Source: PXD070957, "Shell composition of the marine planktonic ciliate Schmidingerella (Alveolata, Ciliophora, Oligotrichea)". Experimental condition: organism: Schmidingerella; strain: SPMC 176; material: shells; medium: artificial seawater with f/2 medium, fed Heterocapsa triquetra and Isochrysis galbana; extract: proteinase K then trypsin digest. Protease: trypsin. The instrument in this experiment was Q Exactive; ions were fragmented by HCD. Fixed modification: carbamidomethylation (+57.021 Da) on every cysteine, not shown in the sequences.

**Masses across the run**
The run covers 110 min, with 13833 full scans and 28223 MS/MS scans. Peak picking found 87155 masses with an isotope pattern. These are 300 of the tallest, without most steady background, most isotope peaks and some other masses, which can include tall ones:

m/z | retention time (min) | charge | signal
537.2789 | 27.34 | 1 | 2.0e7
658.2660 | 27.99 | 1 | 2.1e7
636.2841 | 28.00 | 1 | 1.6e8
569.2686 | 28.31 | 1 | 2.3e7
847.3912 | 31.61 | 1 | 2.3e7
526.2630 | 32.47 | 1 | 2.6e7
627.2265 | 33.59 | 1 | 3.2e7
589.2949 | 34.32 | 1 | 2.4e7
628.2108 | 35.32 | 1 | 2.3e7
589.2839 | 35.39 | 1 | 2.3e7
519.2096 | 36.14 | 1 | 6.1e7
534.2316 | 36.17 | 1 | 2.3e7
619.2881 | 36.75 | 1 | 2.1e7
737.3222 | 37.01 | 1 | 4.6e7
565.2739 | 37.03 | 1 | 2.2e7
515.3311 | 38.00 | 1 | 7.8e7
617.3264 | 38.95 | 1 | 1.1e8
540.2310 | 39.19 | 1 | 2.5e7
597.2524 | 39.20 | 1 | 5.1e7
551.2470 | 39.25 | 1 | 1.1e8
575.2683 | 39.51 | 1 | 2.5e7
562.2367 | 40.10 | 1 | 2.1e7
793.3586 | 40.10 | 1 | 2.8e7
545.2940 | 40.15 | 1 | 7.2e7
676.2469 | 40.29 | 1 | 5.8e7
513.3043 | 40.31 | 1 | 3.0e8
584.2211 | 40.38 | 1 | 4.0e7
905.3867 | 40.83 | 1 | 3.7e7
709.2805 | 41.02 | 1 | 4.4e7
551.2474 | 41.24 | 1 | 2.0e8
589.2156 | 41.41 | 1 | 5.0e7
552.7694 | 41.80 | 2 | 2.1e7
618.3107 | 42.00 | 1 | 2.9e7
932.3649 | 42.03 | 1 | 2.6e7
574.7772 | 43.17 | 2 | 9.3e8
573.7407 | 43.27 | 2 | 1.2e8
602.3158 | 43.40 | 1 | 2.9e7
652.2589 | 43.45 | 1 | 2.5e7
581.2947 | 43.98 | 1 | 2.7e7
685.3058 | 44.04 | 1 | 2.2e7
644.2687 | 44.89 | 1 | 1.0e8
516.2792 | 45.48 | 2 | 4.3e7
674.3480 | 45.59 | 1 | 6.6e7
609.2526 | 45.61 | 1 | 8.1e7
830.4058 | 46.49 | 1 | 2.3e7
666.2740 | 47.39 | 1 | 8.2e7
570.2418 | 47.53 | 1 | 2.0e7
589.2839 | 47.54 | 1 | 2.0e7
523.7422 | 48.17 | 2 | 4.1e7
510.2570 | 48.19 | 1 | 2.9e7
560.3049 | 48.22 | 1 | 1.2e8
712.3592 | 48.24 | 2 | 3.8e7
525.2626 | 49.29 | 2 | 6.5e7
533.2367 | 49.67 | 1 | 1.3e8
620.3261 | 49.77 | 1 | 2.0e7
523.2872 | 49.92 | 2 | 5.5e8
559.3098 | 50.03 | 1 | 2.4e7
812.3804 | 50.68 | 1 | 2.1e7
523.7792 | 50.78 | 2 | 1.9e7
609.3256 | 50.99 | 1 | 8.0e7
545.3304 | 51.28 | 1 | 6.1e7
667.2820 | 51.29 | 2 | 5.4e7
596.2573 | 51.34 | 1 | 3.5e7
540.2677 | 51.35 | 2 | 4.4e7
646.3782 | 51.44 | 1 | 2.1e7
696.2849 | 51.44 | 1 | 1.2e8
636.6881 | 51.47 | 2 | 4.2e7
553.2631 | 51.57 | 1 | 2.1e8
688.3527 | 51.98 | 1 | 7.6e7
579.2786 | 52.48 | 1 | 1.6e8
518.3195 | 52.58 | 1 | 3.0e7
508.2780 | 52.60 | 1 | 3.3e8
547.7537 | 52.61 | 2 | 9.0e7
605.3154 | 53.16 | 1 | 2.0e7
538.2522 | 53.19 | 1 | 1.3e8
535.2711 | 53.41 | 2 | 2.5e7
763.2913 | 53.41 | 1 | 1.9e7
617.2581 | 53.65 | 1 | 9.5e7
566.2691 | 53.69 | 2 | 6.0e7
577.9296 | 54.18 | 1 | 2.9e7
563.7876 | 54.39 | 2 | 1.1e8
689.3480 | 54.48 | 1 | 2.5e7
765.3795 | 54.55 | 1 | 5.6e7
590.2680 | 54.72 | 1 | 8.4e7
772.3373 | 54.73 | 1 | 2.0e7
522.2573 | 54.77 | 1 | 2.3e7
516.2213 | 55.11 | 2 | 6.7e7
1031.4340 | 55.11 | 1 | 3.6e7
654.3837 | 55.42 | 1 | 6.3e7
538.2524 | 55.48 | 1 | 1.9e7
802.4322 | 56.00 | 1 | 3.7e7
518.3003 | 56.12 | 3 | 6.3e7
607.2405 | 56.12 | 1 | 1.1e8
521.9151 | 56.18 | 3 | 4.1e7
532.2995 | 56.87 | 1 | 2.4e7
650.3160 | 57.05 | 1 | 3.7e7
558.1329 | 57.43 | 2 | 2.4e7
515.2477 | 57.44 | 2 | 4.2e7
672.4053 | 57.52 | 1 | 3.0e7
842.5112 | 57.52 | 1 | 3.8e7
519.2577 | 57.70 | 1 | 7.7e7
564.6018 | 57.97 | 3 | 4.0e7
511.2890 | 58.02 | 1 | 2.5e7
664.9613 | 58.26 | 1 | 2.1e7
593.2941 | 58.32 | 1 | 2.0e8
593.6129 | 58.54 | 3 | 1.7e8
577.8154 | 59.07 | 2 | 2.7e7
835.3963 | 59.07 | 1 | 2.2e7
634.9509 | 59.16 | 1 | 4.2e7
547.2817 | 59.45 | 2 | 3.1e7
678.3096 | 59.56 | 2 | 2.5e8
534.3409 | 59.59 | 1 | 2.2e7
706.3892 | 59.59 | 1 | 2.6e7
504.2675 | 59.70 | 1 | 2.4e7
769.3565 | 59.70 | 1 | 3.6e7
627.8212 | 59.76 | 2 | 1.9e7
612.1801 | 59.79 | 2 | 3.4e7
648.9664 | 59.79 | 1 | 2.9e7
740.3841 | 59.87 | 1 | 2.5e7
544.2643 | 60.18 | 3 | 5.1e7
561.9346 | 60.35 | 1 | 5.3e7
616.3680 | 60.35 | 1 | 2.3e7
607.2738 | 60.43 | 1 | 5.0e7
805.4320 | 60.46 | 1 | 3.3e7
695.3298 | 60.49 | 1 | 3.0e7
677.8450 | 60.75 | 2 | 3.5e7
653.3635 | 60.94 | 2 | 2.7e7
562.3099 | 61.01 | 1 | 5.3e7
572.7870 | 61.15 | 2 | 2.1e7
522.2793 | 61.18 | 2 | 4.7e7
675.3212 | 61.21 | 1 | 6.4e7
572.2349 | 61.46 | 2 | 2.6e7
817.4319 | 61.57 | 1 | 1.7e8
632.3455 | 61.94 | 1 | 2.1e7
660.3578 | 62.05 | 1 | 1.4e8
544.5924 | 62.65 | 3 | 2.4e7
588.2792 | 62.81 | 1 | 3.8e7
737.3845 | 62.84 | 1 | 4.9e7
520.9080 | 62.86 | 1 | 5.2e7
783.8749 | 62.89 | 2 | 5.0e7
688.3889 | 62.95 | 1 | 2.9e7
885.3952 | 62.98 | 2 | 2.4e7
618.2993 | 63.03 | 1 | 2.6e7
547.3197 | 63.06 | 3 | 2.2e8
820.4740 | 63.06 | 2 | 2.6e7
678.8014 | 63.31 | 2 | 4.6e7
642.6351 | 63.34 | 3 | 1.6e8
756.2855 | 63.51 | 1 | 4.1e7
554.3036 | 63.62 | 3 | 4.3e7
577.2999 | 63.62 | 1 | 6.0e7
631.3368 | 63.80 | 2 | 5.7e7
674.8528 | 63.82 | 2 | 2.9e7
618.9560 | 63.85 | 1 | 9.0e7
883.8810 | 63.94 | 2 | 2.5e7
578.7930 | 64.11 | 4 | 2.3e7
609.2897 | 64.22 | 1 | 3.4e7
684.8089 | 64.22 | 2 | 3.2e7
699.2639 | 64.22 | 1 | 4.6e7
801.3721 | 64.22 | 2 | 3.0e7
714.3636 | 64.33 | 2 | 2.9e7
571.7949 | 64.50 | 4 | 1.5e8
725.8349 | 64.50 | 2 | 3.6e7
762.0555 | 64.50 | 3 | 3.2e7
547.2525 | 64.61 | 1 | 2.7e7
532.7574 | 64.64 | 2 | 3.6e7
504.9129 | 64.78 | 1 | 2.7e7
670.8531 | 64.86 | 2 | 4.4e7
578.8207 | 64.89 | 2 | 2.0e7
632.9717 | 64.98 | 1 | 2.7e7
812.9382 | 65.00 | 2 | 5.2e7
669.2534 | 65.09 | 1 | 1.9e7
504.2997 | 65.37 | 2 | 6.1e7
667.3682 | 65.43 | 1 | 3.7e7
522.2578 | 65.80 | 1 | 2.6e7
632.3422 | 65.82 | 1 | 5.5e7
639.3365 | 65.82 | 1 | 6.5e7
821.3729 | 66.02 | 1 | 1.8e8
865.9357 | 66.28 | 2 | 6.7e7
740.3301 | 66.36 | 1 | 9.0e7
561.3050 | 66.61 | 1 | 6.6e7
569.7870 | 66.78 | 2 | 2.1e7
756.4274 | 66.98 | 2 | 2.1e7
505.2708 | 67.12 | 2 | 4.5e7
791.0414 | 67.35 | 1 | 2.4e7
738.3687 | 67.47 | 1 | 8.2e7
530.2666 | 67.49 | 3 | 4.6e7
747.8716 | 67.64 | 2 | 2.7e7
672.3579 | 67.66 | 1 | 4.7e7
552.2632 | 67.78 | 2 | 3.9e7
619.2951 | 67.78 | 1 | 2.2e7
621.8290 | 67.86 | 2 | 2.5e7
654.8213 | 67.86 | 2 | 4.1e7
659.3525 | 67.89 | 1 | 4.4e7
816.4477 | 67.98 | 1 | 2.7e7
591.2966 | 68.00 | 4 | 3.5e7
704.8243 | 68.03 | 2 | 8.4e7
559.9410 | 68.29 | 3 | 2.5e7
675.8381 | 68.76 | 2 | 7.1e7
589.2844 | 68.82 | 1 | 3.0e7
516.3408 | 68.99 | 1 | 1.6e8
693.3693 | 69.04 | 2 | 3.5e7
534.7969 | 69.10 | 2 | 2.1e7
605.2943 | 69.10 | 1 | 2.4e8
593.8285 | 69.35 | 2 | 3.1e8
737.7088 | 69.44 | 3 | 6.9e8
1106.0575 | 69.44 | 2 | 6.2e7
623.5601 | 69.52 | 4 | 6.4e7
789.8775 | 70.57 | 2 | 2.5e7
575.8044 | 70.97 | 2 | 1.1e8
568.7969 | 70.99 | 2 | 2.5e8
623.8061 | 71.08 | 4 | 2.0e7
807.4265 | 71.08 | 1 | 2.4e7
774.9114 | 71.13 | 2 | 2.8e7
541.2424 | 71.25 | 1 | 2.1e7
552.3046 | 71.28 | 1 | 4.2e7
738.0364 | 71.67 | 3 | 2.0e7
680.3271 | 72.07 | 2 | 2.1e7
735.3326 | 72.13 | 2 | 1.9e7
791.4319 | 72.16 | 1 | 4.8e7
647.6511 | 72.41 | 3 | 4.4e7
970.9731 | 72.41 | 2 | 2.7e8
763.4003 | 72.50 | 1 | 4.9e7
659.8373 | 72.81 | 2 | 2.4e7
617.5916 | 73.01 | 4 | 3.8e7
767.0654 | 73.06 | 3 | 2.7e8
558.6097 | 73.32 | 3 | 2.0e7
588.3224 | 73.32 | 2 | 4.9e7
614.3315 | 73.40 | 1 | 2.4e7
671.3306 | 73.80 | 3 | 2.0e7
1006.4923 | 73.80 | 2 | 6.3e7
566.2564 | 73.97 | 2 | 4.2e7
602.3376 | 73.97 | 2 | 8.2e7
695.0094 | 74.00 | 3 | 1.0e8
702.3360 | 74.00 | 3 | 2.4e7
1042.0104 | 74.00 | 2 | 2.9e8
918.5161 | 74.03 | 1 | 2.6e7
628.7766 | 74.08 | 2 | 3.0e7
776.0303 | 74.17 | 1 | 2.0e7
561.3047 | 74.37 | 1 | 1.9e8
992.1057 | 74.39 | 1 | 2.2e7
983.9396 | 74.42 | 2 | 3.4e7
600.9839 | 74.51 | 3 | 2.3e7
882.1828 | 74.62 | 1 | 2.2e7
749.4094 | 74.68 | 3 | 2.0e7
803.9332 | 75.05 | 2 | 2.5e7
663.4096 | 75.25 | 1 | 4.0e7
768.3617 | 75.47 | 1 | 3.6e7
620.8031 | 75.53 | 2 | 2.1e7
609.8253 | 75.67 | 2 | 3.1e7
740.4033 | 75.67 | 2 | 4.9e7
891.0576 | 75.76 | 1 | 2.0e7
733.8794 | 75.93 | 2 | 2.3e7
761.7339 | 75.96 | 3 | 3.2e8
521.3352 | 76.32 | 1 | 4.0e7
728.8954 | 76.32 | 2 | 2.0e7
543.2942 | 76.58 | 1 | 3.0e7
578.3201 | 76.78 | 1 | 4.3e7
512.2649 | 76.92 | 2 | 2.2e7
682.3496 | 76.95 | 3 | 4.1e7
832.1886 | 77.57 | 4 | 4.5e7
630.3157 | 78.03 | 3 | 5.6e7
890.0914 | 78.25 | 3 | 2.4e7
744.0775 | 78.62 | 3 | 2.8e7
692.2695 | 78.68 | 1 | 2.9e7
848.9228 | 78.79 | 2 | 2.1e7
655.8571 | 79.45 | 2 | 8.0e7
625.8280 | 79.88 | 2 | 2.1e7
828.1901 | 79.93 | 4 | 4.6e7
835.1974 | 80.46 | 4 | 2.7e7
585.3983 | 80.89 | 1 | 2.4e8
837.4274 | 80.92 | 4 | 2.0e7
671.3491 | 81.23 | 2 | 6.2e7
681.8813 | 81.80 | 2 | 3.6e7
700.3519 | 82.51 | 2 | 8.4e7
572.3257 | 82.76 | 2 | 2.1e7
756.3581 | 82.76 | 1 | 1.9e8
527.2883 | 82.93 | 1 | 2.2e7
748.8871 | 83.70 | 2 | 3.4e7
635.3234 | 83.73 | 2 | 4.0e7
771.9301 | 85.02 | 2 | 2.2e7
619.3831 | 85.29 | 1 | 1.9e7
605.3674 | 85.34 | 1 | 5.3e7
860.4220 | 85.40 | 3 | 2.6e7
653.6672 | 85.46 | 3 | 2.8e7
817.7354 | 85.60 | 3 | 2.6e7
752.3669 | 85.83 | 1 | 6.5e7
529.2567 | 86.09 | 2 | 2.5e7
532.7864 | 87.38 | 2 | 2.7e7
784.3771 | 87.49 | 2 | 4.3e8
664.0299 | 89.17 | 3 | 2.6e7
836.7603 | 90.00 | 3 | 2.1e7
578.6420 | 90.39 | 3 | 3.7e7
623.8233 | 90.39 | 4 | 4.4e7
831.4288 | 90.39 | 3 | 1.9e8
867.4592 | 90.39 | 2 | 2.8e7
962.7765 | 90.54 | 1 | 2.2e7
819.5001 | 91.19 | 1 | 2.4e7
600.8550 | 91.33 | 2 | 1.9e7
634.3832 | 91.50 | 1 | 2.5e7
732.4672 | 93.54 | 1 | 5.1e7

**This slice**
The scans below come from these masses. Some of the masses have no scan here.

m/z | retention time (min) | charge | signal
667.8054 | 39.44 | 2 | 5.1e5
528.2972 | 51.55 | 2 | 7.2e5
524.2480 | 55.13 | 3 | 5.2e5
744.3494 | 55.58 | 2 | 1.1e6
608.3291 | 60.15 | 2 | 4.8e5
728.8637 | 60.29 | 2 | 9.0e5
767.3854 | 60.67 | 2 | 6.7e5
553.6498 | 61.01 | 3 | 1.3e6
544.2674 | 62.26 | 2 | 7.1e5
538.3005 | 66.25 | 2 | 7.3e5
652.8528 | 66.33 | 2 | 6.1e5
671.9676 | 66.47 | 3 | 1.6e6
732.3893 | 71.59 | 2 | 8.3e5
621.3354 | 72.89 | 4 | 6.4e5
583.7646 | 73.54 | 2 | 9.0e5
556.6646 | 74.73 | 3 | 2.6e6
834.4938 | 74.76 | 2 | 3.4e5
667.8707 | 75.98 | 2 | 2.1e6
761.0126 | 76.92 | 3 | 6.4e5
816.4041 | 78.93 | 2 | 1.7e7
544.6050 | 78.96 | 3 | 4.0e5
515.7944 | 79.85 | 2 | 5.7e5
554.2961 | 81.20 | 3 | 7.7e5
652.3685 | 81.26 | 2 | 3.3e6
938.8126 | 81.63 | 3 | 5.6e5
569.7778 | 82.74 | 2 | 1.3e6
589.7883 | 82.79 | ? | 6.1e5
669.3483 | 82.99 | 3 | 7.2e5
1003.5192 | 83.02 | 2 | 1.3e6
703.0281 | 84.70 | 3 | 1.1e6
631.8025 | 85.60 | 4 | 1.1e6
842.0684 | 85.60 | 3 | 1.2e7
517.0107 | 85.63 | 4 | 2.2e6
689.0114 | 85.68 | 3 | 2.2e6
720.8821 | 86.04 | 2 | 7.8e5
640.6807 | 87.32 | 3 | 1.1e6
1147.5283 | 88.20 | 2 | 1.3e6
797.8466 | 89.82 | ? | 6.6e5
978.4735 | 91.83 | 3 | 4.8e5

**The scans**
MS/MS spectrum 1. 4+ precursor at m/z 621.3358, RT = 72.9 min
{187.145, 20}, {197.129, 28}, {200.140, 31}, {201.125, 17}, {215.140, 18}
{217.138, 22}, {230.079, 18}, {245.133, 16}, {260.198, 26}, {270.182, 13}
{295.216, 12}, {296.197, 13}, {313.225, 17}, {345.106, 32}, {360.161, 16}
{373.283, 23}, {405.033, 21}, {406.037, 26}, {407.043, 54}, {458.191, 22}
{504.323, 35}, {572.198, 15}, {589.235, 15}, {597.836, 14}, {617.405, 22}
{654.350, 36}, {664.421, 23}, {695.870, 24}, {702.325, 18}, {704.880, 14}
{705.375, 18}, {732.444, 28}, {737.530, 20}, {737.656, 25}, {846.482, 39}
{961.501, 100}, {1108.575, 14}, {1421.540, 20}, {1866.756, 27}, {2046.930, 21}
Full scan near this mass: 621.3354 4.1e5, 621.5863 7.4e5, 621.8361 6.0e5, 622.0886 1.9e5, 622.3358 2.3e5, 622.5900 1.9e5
Assignments:
260.198: y2
373.283: y3
187.145: y3²⁺
504.323: y4
617.405: y5
732.444: y6
846.482: y7
961.501: y8
200.140: b2
313.225: b3
664.421: b6
654.350: b12²⁺
704.880: b13²⁺
295.216: b3-H2O
296.197: b3-NH3
695.870: b13-H2O²⁺
197.129: int(IT-H2O)
215.140: int(IT)
217.138: int(IM-CO)
230.079: int(DN)
245.133: int(IM)
345.106: int(DND)
360.161: int(DIM)
458.191: int(LDND)
First choice: AKIITHPNFNGNTLDNDIMLIK, firm

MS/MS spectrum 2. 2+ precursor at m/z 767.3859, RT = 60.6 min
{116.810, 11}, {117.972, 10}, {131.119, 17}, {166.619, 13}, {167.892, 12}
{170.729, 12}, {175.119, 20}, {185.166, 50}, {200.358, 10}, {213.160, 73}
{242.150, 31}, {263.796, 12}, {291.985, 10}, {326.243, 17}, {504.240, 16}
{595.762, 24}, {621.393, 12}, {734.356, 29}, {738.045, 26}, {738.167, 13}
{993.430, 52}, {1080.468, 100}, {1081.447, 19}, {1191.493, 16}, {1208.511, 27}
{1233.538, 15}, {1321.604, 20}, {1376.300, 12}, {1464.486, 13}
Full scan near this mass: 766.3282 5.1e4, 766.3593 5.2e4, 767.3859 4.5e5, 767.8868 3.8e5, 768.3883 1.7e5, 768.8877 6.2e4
Assignments:
175.119: y1
504.240: y4
734.356: y6
993.430: y9
1080.468: y10
1208.511: y11
1321.604: y12
213.160: b2
326.243: b3
1191.493: y11-NH3
595.762: y11-H2O²⁺
185.166: a2
242.150: int(LQ)
First choice: VILQSGSDMVEAER, firm

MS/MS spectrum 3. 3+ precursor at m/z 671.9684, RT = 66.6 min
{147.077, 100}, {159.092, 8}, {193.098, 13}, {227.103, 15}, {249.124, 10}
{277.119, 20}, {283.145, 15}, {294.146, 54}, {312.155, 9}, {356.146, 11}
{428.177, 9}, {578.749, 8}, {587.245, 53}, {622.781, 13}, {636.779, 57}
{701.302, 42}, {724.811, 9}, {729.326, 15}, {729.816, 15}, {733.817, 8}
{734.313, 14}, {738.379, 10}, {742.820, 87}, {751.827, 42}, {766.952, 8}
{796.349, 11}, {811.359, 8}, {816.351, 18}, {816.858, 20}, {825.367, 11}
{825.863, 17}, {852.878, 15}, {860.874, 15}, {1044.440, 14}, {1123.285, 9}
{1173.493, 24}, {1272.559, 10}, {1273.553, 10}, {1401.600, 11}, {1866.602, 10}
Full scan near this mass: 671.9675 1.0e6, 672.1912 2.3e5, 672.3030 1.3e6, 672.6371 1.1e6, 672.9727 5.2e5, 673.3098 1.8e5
Assignments:
147.077: y1
294.146: y2
227.103: b2
356.146: b3
729.326: b6
1044.440: b9
1173.493: b10
587.245: b10²⁺
1272.559: b11
636.779: b11²⁺
1401.600: b12
701.302: b12²⁺
751.827: b13²⁺
825.367: b14²⁺
860.874: b15²⁺
277.119: y2-NH3
742.820: b13-H2O²⁺
816.351: b14-H2O²⁺
249.124: int(TF)
816.858: b14-H2O²⁺ M+1
825.863: b14²⁺ M+1
1273.553: b11 M+1
First choice: PEEVHHGEEEVETFAFQ, firm

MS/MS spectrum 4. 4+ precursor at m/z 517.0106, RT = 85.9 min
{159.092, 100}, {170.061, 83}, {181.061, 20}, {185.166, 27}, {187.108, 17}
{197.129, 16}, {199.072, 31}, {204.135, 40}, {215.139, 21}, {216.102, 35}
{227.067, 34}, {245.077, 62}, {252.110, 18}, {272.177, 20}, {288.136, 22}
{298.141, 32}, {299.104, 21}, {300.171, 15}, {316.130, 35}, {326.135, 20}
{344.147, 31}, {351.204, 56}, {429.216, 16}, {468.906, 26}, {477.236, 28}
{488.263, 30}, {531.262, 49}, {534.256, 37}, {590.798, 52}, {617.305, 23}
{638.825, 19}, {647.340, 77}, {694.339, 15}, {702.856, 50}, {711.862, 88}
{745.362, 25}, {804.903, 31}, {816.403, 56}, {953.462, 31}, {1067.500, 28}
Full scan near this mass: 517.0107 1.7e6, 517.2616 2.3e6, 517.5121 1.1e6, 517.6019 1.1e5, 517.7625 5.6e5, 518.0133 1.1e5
Assignments:
204.135: y2
351.204: y3
488.263: y4
617.305: y5
745.362: y6
816.403: y7
953.462: y8
477.236: y8²⁺
1067.500: y9
534.256: y9²⁺
590.798: y10²⁺
647.340: y11²⁺
711.862: y12²⁺
804.903: y13²⁺
245.077: b2
344.147: b3
187.108: y2-NH3
638.825: y11-NH3²⁺
702.856: y12-H2O²⁺
227.067: b2-H2O
326.135: b3-H2O
252.110: int(NH)
272.177: int(IW-CO)
288.136: int(WE-CO)
300.171: int(IW)
316.130: int(WE)
429.216: int(IWE)
159.092: W immonium
First choice: EDVIWELLNHAQEHFGK, firm

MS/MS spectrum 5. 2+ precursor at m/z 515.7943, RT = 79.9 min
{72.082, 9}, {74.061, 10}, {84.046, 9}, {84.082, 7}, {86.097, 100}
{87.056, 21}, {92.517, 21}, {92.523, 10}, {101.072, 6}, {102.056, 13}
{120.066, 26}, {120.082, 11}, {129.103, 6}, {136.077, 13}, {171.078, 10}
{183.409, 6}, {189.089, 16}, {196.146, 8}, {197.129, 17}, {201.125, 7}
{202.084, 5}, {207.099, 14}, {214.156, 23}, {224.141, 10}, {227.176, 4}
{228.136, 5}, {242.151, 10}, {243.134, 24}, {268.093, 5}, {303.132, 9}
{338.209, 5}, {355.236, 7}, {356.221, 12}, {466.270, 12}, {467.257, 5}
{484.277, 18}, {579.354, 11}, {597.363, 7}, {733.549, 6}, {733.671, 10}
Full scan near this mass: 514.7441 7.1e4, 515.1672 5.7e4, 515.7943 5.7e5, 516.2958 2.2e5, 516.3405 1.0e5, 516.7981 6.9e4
Assignments:
120.066: y1
207.099: y2
242.151: b2
355.236: b3
484.277: b4
597.363: b5
102.056: y1-H2O
189.089: y2-H2O
303.132: y3-H2O
224.141: b2-H2O
338.209: b3-NH3
466.270: b4-H2O
467.257: b4-NH3
579.354: b5-H2O
101.072: a1
214.156: a2
202.084: int(NS)
227.176: int(IL)
228.136: int(LN)
243.134: int(LE)
356.221: int(ILE)
74.061: T immonium
84.046: E-H2O immonium
86.097: L/I immonium
87.056: N immonium
First choice: QILEILNST, firm

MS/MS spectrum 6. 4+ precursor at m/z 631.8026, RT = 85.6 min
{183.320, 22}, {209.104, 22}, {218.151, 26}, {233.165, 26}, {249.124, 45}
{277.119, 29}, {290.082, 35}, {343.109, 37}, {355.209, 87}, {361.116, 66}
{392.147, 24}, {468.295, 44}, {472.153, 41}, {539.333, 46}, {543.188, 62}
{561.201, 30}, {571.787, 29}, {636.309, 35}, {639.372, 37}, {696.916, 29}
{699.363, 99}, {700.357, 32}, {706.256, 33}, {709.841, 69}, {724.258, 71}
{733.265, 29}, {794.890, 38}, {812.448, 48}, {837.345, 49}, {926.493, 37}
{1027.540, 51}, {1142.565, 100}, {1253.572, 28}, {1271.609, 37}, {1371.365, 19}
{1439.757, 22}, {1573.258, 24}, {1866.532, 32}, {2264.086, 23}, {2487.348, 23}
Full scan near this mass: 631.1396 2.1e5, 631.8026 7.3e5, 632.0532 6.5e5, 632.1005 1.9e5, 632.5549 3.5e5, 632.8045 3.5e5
Assignments:
218.151: y2
355.209: y3
468.295: y4
539.333: y5
699.363: y6
812.448: y7
926.493: y8
1027.540: y9
1142.565: y10
571.787: y10²⁺
1271.609: y11
636.309: y11²⁺
709.841: y12²⁺
794.890: y14²⁺
361.116: b3
561.201: b5
724.258: b6
837.345: b7
343.109: b3-H2O
472.153: b4-H2O
543.188: b5-H2O
706.256: b6-H2O
209.104: int(HA)
249.124: int(FE-CO)
277.119: int(FE)
290.082: int(CE)
392.147: int(FED)
First choice: EACEAYLVGLFEDTNLCAIHAK, firm

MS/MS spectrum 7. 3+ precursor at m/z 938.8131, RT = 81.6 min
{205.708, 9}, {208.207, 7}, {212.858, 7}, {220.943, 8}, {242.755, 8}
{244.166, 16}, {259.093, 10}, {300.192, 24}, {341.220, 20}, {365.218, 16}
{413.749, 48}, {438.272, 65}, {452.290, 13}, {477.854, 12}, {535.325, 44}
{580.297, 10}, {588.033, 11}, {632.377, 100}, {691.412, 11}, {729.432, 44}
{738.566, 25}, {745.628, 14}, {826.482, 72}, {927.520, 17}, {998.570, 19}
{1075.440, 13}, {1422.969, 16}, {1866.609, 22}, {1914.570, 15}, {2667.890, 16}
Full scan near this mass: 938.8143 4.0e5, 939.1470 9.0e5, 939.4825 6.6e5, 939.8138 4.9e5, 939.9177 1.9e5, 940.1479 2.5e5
Assignments:
244.166: y2
341.220: y3
438.272: y4
535.325: y5
632.377: y6
729.432: y7
365.218: y7²⁺
826.482: y8
413.749: y8²⁺
998.570: y10
300.192: b3
452.290: b5-H2O
259.093: int(EE)
First choice: SVLLGVDLGSMDEEEEIATPPPPPPPK, good

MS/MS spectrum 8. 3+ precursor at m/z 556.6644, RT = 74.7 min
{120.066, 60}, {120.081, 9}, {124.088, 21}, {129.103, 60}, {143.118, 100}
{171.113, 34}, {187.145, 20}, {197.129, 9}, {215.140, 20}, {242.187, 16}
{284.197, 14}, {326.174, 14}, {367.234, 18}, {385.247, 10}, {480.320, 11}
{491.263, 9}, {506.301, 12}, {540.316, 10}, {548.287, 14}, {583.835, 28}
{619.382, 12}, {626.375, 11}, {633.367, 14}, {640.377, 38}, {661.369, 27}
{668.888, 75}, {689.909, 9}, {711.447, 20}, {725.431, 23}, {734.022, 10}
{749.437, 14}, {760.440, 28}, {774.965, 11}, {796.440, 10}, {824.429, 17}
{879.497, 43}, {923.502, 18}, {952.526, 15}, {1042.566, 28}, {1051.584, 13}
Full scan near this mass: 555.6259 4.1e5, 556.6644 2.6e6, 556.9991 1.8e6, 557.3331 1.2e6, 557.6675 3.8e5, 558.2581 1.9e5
Assignments:
120.066: y1
540.316: y5
879.497: y8
1042.566: y9
749.437: y13²⁺
171.113: b2
284.197: b3
385.247: b4
633.367: b11²⁺
774.965: b14²⁺
215.140: y2-H2O
326.174: y6-H2O²⁺
367.234: b4-H2O
480.320: b5-H2O
143.118: a2
242.187: int(LK)
506.301: int(TLKY)
First choice: GILTLKYPIEHGIIT, firm

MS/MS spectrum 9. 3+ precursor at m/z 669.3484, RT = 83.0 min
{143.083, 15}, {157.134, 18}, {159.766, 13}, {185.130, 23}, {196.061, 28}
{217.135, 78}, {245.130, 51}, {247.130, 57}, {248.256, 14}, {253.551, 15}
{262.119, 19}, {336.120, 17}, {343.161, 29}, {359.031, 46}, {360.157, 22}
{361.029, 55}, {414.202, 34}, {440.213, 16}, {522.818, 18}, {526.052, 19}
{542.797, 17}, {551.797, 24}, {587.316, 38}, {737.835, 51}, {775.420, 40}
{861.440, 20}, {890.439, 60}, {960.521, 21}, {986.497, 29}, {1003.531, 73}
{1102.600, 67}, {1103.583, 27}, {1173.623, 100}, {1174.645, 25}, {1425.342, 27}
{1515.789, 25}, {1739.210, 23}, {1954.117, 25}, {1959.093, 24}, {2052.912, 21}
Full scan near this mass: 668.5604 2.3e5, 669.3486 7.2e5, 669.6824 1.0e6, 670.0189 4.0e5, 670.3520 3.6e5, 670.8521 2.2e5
Assignments:
247.130: y2
143.083: b2
775.420: b8
890.439: b9
1003.531: b10
1102.600: b11
551.797: b11²⁺
1173.623: b12
587.316: b12²⁺
1515.789: b15
986.497: b10-NH3
542.797: b11-H2O²⁺
157.134: int(AI-CO)
185.130: int(AI)
217.135: int(PF-CO)
245.130: int(PF)
262.119: int(FN)
343.161: int(IND)
360.157: int(DPF)
414.202: int(AIND)
First choice: AAFNSGKVDIVAINDPFID, good

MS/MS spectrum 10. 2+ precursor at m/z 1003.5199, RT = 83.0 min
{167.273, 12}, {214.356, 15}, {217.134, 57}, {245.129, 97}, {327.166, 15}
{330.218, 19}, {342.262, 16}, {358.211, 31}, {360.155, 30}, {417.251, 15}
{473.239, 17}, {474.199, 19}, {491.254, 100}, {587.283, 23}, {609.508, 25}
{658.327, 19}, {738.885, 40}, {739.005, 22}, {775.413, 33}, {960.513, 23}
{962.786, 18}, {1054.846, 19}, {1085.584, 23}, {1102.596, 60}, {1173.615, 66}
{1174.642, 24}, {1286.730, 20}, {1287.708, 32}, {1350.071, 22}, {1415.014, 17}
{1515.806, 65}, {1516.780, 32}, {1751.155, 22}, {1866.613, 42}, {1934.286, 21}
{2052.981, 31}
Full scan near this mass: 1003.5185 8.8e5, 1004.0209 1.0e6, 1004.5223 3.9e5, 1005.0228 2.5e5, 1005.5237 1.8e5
Same neutral mass as scan 9, at another charge and at about the same time. Recurring here: scan 9's b8, b11, b12 and b15.
Assignments:
491.254: y4
775.413: b8
1102.596: b11
1173.615: b12
1286.730: b13
1515.806: b15
473.239: y4-H2O
474.199: b5-NH3
658.327: b7-H2O
1085.584: b11-NH3
First choice: AAFNSGKVDIVAINDPFID, good

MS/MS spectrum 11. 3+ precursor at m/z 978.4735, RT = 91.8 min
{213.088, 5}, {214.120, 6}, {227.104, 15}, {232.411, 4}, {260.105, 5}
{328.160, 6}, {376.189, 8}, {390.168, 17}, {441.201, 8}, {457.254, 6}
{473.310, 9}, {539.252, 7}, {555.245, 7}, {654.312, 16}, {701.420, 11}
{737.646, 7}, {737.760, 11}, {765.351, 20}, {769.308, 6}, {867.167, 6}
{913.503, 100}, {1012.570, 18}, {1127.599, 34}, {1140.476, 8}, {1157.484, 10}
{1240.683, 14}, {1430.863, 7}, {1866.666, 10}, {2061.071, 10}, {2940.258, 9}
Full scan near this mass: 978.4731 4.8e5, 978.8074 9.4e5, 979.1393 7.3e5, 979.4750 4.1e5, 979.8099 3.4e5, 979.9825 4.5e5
Assignments:
473.310: y4
701.420: y6
913.503: y8
457.254: y8²⁺
1012.570: y9
1127.599: y10
1240.683: y11
214.120: b2
328.160: b3
1140.476: b10-NH3
213.088: int(PD)
227.104: int(PE)
376.189: int(FLD)
390.168: int(EYP)
441.201: int(PDLD)
539.252: int(YFLD)
555.245: int(PDLDN)
654.312: int(PDLDNV)
765.351: int(PEYFLD)
First choice: VNNVGMSYEYPEYFLDVPDLDNVIK, good

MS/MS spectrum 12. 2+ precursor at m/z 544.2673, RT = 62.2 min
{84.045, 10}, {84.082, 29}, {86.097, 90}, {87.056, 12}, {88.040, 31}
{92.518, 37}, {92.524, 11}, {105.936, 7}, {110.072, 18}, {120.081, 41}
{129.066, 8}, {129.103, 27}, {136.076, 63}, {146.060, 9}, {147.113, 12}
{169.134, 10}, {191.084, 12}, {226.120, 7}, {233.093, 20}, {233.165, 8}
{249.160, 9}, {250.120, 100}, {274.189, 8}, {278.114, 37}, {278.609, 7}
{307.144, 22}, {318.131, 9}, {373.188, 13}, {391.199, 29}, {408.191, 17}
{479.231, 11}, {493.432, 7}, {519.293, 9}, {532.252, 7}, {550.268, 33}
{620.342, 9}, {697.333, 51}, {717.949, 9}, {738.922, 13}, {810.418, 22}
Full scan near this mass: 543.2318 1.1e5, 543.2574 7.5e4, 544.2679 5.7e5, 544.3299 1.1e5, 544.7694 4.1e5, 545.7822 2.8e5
Assignments:
147.113: y1
307.144: y2
408.191: y3
479.231: y4
550.268: y5
697.333: y6
810.418: y7
278.114: b2
391.199: b3
129.103: y1-H2O
532.252: y5-H2O
373.188: b3-H2O
87.056: a1
250.120: a2
84.082: K-NH3 immonium
86.097: L/I immonium
120.081: F immonium
136.076: Y immonium
First choice: NYIFAATCK, firm

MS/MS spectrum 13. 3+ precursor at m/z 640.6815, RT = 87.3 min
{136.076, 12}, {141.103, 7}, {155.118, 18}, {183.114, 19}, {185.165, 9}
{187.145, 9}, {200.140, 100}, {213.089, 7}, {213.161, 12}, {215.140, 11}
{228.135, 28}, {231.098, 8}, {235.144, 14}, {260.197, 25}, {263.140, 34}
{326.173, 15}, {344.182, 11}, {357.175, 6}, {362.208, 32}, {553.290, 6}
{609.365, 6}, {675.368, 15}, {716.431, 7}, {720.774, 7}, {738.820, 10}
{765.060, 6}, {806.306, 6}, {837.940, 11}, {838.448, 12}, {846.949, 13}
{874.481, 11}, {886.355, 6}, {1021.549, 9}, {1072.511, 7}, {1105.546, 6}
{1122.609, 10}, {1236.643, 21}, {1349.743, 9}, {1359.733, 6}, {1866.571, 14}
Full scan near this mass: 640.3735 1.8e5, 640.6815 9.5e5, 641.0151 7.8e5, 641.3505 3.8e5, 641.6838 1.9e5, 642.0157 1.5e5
Assignments:
260.197: y2
609.365: y5
874.481: y7
1021.549: y8
1122.609: y9
1236.643: y10
1349.743: y11
675.368: y11²⁺
846.949: y14²⁺
228.135: b2
357.175: b3
215.140: y4-NH3²⁺
837.940: y14-H2O²⁺
838.448: y14-NH3²⁺
553.290: b5-H2O
200.140: a2
213.089: int(ET-H2O)
231.098: int(ET)
326.173: int(IET-H2O)
344.182: int(IET)
136.076: Y immonium
First choice: NIETIINTFHQYSVKL, firm

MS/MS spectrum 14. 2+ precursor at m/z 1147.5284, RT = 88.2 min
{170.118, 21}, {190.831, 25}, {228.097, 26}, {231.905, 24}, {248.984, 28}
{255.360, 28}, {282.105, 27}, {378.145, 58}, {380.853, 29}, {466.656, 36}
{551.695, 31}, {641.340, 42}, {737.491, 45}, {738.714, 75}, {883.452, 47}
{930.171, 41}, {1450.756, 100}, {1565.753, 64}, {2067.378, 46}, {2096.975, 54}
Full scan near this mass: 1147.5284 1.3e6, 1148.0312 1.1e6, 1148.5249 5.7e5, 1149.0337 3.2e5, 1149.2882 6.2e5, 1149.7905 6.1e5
Assignments:
378.145: y3
883.452: b7
1450.756: b12
1565.753: b13
First choice: EIGLWFHPEELVDYTSCAQ, tentative

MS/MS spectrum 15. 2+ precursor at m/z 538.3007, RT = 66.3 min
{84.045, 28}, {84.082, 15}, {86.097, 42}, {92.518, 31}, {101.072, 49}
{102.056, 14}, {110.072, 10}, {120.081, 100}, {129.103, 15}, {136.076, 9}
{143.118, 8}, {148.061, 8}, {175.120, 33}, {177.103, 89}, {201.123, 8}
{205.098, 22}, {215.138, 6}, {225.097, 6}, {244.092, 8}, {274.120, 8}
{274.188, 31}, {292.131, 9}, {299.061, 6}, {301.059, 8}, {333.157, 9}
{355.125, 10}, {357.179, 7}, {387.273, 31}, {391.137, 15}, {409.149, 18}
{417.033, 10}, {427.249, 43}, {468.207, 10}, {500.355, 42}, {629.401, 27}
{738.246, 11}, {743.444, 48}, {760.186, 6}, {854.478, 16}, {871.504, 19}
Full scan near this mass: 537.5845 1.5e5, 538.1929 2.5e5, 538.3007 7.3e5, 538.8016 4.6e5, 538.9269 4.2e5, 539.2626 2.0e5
Assignments:
175.120: y1
274.188: y2
387.273: y3
500.355: y4
629.401: y5
743.444: y6
871.504: y7
205.098: b2
333.157: b3
854.478: y7-NH3
427.249: y7-H2O²⁺
177.103: a2
244.092: int(NE)
357.179: int(NEL)
84.045: E-H2O immonium
86.097: L/I immonium
101.072: Q immonium
102.056: E immonium
120.081: F immonium
First choice: GFQNELIVR, firm

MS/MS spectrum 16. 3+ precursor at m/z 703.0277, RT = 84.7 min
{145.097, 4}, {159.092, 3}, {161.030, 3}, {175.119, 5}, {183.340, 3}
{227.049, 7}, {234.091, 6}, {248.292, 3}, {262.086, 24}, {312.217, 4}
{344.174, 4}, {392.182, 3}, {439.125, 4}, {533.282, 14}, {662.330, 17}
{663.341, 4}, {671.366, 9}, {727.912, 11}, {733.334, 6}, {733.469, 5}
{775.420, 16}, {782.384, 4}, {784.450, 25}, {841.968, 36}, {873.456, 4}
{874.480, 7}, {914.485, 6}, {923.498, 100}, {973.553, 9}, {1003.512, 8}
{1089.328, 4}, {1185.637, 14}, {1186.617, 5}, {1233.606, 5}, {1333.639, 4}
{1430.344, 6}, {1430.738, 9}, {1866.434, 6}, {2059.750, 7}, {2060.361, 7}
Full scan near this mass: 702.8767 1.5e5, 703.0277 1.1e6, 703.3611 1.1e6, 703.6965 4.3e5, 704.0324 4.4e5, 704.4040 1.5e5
Assignments:
175.119: y1
533.282: y4
662.330: y5
775.420: y6
874.480: y7
973.553: y8
1185.637: y10
671.366: y11²⁺
727.912: y12²⁺
784.450: y13²⁺
841.968: y14²⁺
923.498: y15²⁺
1003.512: y16²⁺
262.086: b2
1233.606: b10
344.174: y2-NH3
914.485: y15-H2O²⁺
234.091: a2
392.182: int(YDL)
159.092: W immonium
First choice: TCYDLLRPDVVLETAWR, firm

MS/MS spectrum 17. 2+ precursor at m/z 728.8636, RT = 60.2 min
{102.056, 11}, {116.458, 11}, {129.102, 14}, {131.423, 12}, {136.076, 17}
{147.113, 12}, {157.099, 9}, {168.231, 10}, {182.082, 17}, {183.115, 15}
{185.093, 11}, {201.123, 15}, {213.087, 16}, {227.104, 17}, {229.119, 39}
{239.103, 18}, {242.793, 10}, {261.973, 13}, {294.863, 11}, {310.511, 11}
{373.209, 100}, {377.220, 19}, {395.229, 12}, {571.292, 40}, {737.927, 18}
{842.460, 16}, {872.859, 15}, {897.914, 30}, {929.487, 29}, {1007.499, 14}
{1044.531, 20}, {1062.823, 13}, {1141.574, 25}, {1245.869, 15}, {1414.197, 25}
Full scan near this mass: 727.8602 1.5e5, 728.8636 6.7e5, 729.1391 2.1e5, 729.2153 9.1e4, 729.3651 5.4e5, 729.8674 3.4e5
Assignments:
147.113: y1
373.209: y3
842.460: y7
929.487: y8
1044.531: y9
1141.574: y10
571.292: y10²⁺
229.119: b2
129.102: y1-H2O
201.123: a2
157.099: int(SP-CO)
185.093: int(SP)
213.087: int(PD)
227.104: int(PE)
102.056: E immonium
First choice: IDSPDSLENIPEK, firm

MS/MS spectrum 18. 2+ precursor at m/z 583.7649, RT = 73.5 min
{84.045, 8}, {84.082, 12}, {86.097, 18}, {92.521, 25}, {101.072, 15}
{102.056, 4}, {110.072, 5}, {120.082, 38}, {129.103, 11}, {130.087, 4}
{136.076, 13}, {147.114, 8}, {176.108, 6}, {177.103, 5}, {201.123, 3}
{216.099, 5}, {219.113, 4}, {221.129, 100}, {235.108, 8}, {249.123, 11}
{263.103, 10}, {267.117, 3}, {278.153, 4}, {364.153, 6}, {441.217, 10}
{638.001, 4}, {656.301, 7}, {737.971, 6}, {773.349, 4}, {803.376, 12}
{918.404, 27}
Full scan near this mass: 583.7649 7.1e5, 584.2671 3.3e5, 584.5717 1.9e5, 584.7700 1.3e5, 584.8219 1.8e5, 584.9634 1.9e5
Assignments:
147.114: y1
278.153: y2
441.217: y3
656.301: y5
803.376: y6
918.404: y7
249.123: b2
364.153: b3
129.103: y1-H2O
130.087: y1-NH3
221.129: a2
216.099: int(SQ)
235.108: int(FS)
263.103: int(FD)
84.045: Q-NH3 immonium
84.082: K-NH3 immonium
101.072: Q immonium
120.082: F immonium
136.076: Y immonium
First choice: TFDFSQYMK, firm

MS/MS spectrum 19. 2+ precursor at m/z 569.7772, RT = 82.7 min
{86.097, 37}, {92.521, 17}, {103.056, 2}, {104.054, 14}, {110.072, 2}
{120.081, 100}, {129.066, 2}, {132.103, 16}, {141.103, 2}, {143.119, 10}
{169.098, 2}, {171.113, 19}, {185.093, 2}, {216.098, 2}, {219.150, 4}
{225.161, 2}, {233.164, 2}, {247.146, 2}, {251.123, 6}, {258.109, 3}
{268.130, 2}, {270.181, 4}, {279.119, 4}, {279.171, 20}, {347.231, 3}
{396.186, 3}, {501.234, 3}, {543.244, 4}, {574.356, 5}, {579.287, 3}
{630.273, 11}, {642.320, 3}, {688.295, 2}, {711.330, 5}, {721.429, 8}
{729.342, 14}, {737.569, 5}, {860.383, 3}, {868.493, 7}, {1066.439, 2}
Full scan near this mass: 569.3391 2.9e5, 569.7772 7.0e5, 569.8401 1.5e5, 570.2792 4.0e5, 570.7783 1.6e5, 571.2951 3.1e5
Assignments:
132.103: y1
279.171: y2
185.093: b2
501.234: b5
630.273: b6
729.342: b7
860.383: b8
268.130: b3-H2O
711.330: b7-H2O
216.098: int(SQ)
251.123: int(MF-CO)
258.109: int(QE)
279.119: int(MF)
543.244: int(PTSQE)
86.097: L/I immonium
104.054: M immonium
120.081: F immonium
First choice: SPTSQEVMFL, firm

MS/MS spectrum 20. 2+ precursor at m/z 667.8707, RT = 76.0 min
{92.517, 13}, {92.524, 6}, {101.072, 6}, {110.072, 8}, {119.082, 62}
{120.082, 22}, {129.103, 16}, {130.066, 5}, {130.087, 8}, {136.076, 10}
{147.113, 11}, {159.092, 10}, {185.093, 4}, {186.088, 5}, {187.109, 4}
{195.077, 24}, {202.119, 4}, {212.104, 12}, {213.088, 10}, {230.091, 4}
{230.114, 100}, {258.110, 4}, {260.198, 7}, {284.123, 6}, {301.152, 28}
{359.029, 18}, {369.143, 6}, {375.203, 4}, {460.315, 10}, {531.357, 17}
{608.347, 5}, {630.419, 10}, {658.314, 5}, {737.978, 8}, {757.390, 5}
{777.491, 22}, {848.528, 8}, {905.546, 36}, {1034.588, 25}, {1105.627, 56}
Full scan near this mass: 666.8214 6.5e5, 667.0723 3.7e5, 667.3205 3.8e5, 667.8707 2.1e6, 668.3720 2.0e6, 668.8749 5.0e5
Assignments:
147.113: y1
260.198: y2
460.315: y4
531.357: y5
630.419: y6
777.491: y7
848.528: y8
905.546: y9
1034.588: y10
1105.627: y11
230.114: b2
301.152: b3
129.103: y1-H2O
130.087: y1-NH3
608.347: y12-H2O²⁺
212.104: b2-H2O
213.088: b2-NH3
284.123: b3-NH3
202.119: a2
258.110: int(AEG)
375.203: int(GAFV)
101.072: Q immonium
120.082: F immonium
First choice: TQAEGAFVASLIK, firm

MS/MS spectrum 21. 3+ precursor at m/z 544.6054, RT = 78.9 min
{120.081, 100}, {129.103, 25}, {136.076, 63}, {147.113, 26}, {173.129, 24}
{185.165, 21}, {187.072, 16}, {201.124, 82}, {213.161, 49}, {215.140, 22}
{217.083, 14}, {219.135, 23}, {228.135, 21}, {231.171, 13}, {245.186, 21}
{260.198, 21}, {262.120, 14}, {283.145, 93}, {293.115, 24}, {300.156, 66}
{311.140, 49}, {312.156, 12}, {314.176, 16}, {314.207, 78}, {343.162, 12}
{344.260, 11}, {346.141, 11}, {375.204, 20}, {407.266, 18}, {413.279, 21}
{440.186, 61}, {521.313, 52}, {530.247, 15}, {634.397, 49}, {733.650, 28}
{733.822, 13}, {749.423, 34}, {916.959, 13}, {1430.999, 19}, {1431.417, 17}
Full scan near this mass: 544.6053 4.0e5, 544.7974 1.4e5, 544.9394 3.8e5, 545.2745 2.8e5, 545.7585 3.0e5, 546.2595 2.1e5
Assignments:
147.113: y1
260.198: y2
407.266: y3
521.313: y4
634.397: y5
749.423: y6
311.140: b2
440.186: b3
129.103: y1-H2O
283.145: a2
173.129: int(LS-CO)
201.124: int(LS)
217.083: int(SE)
228.135: int(LN)
262.120: int(NF)
293.115: int(YE)
343.162: int(NDL)
375.204: int(LNF)
120.081: F immonium
136.076: Y immonium
First choice: FYELSENDLNFIK, firm

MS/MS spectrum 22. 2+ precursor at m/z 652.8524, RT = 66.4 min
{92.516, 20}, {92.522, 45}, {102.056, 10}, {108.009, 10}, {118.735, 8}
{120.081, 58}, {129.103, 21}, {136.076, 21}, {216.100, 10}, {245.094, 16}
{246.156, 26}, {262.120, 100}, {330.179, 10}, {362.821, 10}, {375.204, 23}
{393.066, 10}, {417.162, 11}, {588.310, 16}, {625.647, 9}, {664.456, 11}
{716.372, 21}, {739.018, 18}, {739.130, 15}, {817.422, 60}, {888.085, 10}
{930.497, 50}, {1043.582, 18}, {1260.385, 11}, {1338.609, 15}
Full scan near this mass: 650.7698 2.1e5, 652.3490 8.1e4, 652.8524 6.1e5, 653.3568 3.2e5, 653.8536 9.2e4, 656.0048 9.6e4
Assignments:
246.156: y2
588.310: y5
716.372: y6
817.422: y7
930.497: y8
1043.582: y9
262.120: b2
375.204: b3
245.094: b2-NH3
120.081: F immonium
First choice: FNIITQQVDAR, firm

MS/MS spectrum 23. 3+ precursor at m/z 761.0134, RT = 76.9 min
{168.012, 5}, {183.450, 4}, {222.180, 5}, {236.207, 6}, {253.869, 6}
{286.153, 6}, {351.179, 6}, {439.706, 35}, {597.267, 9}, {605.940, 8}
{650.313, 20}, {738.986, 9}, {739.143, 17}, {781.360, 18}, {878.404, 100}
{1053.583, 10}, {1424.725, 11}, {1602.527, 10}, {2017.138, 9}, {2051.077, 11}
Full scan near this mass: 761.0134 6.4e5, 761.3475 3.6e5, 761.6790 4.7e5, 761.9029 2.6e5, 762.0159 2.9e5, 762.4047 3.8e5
Assignments:
650.313: y6
781.360: y7
878.404: y8
439.706: y8²⁺
597.267: int(PQEGGQ)
First choice: GWDPQEGGQVYSVPMGGMMVR, tentative

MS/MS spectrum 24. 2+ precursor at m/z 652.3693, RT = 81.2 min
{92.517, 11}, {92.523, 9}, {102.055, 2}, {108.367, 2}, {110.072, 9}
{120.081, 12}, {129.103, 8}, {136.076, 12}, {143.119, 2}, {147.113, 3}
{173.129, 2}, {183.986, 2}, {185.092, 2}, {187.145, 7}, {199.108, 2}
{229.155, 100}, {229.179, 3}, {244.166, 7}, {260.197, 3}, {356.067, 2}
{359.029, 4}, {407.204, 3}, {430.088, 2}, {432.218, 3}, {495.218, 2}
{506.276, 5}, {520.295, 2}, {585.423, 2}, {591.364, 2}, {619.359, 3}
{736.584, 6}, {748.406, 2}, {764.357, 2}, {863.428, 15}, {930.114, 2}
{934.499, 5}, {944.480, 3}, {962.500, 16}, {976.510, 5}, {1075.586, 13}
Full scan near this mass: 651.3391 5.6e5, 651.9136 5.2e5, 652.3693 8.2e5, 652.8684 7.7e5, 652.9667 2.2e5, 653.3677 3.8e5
Assignments:
229.155: y2
506.276: b5
619.359: b6
748.406: b7
863.428: b8
432.218: b8²⁺
962.500: b9
1075.586: b10
944.480: b9-H2O
591.364: a6
934.499: a9
199.108: int(PT)
407.204: int(PTAH)
102.055: E immonium
110.072: H immonium
First choice: VPTAHLEDVLPL, firm

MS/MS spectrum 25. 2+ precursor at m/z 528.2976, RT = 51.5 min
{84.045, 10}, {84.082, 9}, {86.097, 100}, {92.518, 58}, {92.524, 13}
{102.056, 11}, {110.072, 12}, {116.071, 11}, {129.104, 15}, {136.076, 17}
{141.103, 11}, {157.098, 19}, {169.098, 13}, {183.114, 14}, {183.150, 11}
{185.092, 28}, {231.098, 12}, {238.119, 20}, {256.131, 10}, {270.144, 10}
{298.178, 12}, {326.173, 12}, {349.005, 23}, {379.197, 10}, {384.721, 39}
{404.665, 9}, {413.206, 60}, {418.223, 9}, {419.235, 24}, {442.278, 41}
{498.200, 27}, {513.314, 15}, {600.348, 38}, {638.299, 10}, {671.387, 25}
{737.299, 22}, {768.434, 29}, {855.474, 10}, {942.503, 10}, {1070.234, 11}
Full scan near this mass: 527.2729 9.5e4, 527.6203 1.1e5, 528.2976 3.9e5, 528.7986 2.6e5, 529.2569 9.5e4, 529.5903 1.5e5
Assignments:
442.278: y4
513.314: y5
600.348: y6
671.387: y7
768.434: y8
384.721: y8²⁺
855.474: y9
942.503: y10
419.235: y9-H2O²⁺
183.114: b2-H2O
270.144: b3-H2O
141.103: int(PA-CO)
157.098: int(SP-CO)
169.098: int(PA)
185.092: int(SP)
238.119: int(SPA-H2O)
256.131: int(SPA)
86.097: L/I immonium
First choice: ISSPASAPIGR, firm

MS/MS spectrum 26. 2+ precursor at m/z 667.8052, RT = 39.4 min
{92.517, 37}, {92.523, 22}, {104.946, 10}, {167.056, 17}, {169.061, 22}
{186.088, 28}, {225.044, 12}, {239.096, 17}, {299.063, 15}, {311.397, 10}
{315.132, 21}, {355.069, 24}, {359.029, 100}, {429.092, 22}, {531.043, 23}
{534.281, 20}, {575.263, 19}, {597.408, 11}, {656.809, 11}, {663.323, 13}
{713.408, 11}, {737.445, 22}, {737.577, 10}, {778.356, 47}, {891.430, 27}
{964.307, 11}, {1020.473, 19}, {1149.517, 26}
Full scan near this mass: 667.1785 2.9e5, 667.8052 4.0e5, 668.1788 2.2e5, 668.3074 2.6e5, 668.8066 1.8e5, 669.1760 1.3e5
Assignments:
534.281: y4
663.323: y5
778.356: y6
891.430: y7
1020.473: y8
1149.517: y9
575.263: y9²⁺
186.088: b2
315.132: b3
169.061: b2-NH3
First choice: GQEEIDEACKR, firm

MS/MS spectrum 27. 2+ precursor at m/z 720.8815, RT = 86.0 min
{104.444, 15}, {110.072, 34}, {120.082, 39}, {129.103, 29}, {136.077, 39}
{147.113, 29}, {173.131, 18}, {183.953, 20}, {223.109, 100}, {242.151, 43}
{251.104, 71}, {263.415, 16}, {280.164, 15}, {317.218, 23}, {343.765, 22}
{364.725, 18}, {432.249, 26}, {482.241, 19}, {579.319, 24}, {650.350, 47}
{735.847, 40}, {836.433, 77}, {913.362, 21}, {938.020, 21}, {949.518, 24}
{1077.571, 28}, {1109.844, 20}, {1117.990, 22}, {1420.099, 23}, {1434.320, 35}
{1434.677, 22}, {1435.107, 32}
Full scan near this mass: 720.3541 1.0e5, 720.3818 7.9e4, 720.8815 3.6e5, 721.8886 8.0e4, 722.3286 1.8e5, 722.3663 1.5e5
Assignments:
147.113: y1
317.218: y3
432.249: y4
579.319: y5
650.350: y6
836.433: y7
949.518: y8
1077.571: y9
251.104: b2
129.103: y1-H2O
223.109: a2
242.151: int(IQ)
120.082: F immonium
136.077: Y immonium
First choice: SYIQLWAFDAVK, firm

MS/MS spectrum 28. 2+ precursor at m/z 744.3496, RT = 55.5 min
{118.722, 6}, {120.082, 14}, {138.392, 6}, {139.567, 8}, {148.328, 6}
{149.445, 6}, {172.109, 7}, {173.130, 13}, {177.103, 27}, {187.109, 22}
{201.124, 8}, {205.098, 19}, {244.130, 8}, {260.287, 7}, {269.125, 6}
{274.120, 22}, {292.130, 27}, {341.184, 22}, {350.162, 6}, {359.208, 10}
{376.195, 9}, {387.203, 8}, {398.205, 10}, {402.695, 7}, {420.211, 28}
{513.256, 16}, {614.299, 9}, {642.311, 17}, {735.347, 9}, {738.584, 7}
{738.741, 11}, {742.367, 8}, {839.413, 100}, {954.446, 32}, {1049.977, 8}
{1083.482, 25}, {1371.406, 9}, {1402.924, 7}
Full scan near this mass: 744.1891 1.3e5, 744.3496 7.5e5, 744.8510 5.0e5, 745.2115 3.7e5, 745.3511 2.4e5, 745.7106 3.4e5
Assignments:
376.195: y3
513.256: y4
614.299: y5
742.367: y6
839.413: y7
420.211: y7²⁺
954.446: y8
1083.482: y9
642.311: y11²⁺
205.098: b2
292.130: b3
274.120: b3-H2O
387.203: b4-H2O
177.103: a2
735.347: precursor-H2O²⁺
173.130: int(SL-CO)
201.124: int(SL)
120.082: F immonium
First choice: GFSLEDPQTHSNR, firm

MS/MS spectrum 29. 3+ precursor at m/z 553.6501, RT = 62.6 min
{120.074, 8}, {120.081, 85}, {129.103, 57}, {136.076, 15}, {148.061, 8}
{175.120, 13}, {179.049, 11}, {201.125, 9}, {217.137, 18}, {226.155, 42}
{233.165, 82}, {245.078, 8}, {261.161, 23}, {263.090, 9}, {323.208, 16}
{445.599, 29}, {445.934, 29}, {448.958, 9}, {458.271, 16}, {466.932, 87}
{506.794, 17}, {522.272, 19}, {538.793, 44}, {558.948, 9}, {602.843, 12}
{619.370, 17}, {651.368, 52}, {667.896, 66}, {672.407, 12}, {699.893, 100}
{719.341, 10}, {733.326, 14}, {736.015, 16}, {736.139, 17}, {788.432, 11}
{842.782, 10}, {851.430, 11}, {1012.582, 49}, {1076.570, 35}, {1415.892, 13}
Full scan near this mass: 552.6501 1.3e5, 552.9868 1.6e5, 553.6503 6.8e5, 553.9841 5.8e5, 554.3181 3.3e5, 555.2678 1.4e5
Assignments:
175.120: y1
522.272: y4
851.430: y7
1076.570: y9
538.793: y9²⁺
602.843: y10²⁺
651.368: y11²⁺
699.893: y12²⁺
466.932: y12³⁺
261.161: b2
458.271: y4-CH4SO
672.407: y6-CH4SO
1012.582: y9-CH4SO
506.794: y9-CH4SO²⁺
619.370: y11-CH4SO²⁺
667.896: y12-CH4SO²⁺
233.165: a2
201.125: int(IS)
226.155: int(PK)
323.208: int(PPK)
120.081: F immonium
First choice: LFPPKPKDTLM[Oxidation]ISR, fair / IFPPKPKDTLM[Oxidation]ISR, speculative
I/L variants: identical fragment masses.

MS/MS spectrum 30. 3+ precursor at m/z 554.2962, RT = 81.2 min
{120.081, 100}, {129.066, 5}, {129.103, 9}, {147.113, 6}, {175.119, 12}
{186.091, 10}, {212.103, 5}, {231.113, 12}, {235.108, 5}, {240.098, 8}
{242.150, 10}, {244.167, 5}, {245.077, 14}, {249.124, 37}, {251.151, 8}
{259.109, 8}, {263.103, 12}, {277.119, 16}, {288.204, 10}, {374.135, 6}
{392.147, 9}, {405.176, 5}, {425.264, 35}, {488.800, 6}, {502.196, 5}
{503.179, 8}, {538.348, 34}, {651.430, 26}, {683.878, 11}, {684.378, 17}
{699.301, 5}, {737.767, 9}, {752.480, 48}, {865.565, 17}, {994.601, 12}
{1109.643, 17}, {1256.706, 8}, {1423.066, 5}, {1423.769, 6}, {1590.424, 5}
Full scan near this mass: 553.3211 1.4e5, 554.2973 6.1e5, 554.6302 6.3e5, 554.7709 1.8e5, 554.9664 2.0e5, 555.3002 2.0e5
Assignments:
175.119: y1
288.204: y2
425.264: y3
538.348: y4
651.430: y5
752.480: y6
865.565: y7
994.601: y8
1109.643: y9
1256.706: y10
277.119: b2
405.176: b3
488.800: y8-H2O²⁺
683.878: y11-H2O²⁺
684.378: y11-NH3²⁺
259.109: b2-H2O
249.124: a2
235.108: int(FD-CO)
245.077: int(DE)
251.151: int(LH)
263.103: int(FD)
374.135: int(FDE-H2O)
392.147: int(FDE)
120.081: F immonium
First choice: FEQFDELTLLHLR, firm

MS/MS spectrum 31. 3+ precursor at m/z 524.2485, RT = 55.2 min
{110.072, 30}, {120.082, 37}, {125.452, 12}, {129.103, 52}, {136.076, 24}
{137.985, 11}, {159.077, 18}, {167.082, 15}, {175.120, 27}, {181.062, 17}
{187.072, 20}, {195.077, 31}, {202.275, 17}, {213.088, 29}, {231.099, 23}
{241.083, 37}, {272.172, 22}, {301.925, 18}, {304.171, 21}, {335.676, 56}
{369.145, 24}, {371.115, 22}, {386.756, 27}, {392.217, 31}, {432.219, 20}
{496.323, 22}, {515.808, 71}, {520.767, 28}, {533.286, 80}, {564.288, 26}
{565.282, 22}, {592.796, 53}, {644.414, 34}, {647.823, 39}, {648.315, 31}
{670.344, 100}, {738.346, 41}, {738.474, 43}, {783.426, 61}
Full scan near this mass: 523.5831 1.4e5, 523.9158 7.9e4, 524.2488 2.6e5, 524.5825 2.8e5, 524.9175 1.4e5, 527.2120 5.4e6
Assignments:
175.120: y1
272.172: y2
533.286: y4
670.344: y5
335.676: y5²⁺
783.426: y6
392.217: y6²⁺
520.767: y9²⁺
564.288: y10²⁺
592.796: y11²⁺
647.823: y12-H2O²⁺
648.315: y12-NH3²⁺
241.083: b2-H2O
369.145: b3-H2O
231.099: a2
159.077: int(DA-CO)
187.072: int(DA)
110.072: H immonium
120.082: F immonium
First choice: EEQGSDAALHFNPR, firm

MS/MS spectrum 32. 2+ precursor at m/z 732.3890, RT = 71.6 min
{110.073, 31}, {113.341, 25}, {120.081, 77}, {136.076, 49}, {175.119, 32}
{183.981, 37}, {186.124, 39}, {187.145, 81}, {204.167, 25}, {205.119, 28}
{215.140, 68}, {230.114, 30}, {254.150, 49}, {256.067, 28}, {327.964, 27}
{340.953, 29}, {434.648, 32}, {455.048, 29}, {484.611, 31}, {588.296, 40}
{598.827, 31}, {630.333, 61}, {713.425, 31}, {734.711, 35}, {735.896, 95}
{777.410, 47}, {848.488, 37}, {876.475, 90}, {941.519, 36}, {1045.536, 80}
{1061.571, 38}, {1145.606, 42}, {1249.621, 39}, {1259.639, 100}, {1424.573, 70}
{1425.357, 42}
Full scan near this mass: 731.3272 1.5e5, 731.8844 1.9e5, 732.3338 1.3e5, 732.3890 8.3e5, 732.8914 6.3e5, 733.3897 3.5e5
Assignments:
205.119: y2
588.296: y6
1061.571: y10
1249.621: y12
215.140: b2
777.410: b7
876.475: b8
1145.606: b11
1259.639: b12
630.333: b12²⁺
254.150: b3-H2O
187.145: a2
120.081: F immonium
First choice: LTGMAFRVPTANVS, good

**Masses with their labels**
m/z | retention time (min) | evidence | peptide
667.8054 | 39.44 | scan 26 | GQEEIDEACKR
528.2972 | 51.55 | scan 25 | ISSPASAPIGR
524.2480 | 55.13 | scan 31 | EEQGSDAALHFNPR
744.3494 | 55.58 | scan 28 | GFSLEDPQTHSNR
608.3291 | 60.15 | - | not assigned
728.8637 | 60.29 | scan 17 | IDSPDSLENIPEK
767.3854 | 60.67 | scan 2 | VILQSGSDMVEAER
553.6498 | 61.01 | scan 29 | LFPPKPKDTLM[Oxidation]ISR (I or L uncertain)
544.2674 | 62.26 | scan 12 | NYIFAATCK
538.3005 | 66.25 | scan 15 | GFQNELIVR
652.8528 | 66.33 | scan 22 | FNIITQQVDAR
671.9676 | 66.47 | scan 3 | PEEVHHGEEEVETFAFQ
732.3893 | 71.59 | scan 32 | LTGMAFRVPTANVS
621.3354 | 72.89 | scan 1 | AKIITHPNFNGNTLDNDIMLIK
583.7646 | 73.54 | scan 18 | TFDFSQYMK
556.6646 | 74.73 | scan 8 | GILTLKYPIEHGIIT
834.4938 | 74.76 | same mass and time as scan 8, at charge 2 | GILTLKYPIEHGIIT
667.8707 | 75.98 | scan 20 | TQAEGAFVASLIK
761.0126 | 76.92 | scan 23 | GWDPQEGGQVYSVPMGGMMVR (uncertain)
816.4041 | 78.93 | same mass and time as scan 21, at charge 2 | FYELSENDLNFIK
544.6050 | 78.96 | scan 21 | FYELSENDLNFIK
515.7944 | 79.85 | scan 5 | QILEILNST
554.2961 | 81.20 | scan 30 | FEQFDELTLLHLR
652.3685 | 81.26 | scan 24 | VPTAHLEDVLPL
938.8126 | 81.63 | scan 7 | SVLLGVDLGSMDEEEEIATPPPPPPPK
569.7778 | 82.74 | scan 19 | SPTSQEVMFL
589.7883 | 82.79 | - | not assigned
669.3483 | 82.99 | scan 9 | AAFNSGKVDIVAINDPFID
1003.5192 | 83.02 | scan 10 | AAFNSGKVDIVAINDPFID
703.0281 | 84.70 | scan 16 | TCYDLLRPDVVLETAWR
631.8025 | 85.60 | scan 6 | EACEAYLVGLFEDTNLCAIHAK
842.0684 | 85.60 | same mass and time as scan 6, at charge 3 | EACEAYLVGLFEDTNLCAIHAK
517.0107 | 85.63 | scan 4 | EDVIWELLNHAQEHFGK
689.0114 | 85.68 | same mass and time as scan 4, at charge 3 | EDVIWELLNHAQEHFGK
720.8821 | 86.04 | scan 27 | SYIQLWAFDAVK
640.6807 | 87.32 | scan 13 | NIETIINTFHQYSVKL
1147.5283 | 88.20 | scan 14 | EIGLWFHPEELVDYTSCAQ (uncertain)
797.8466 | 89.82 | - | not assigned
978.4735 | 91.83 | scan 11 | VNNVGMSYEYPEYFLDVPDLDNVIK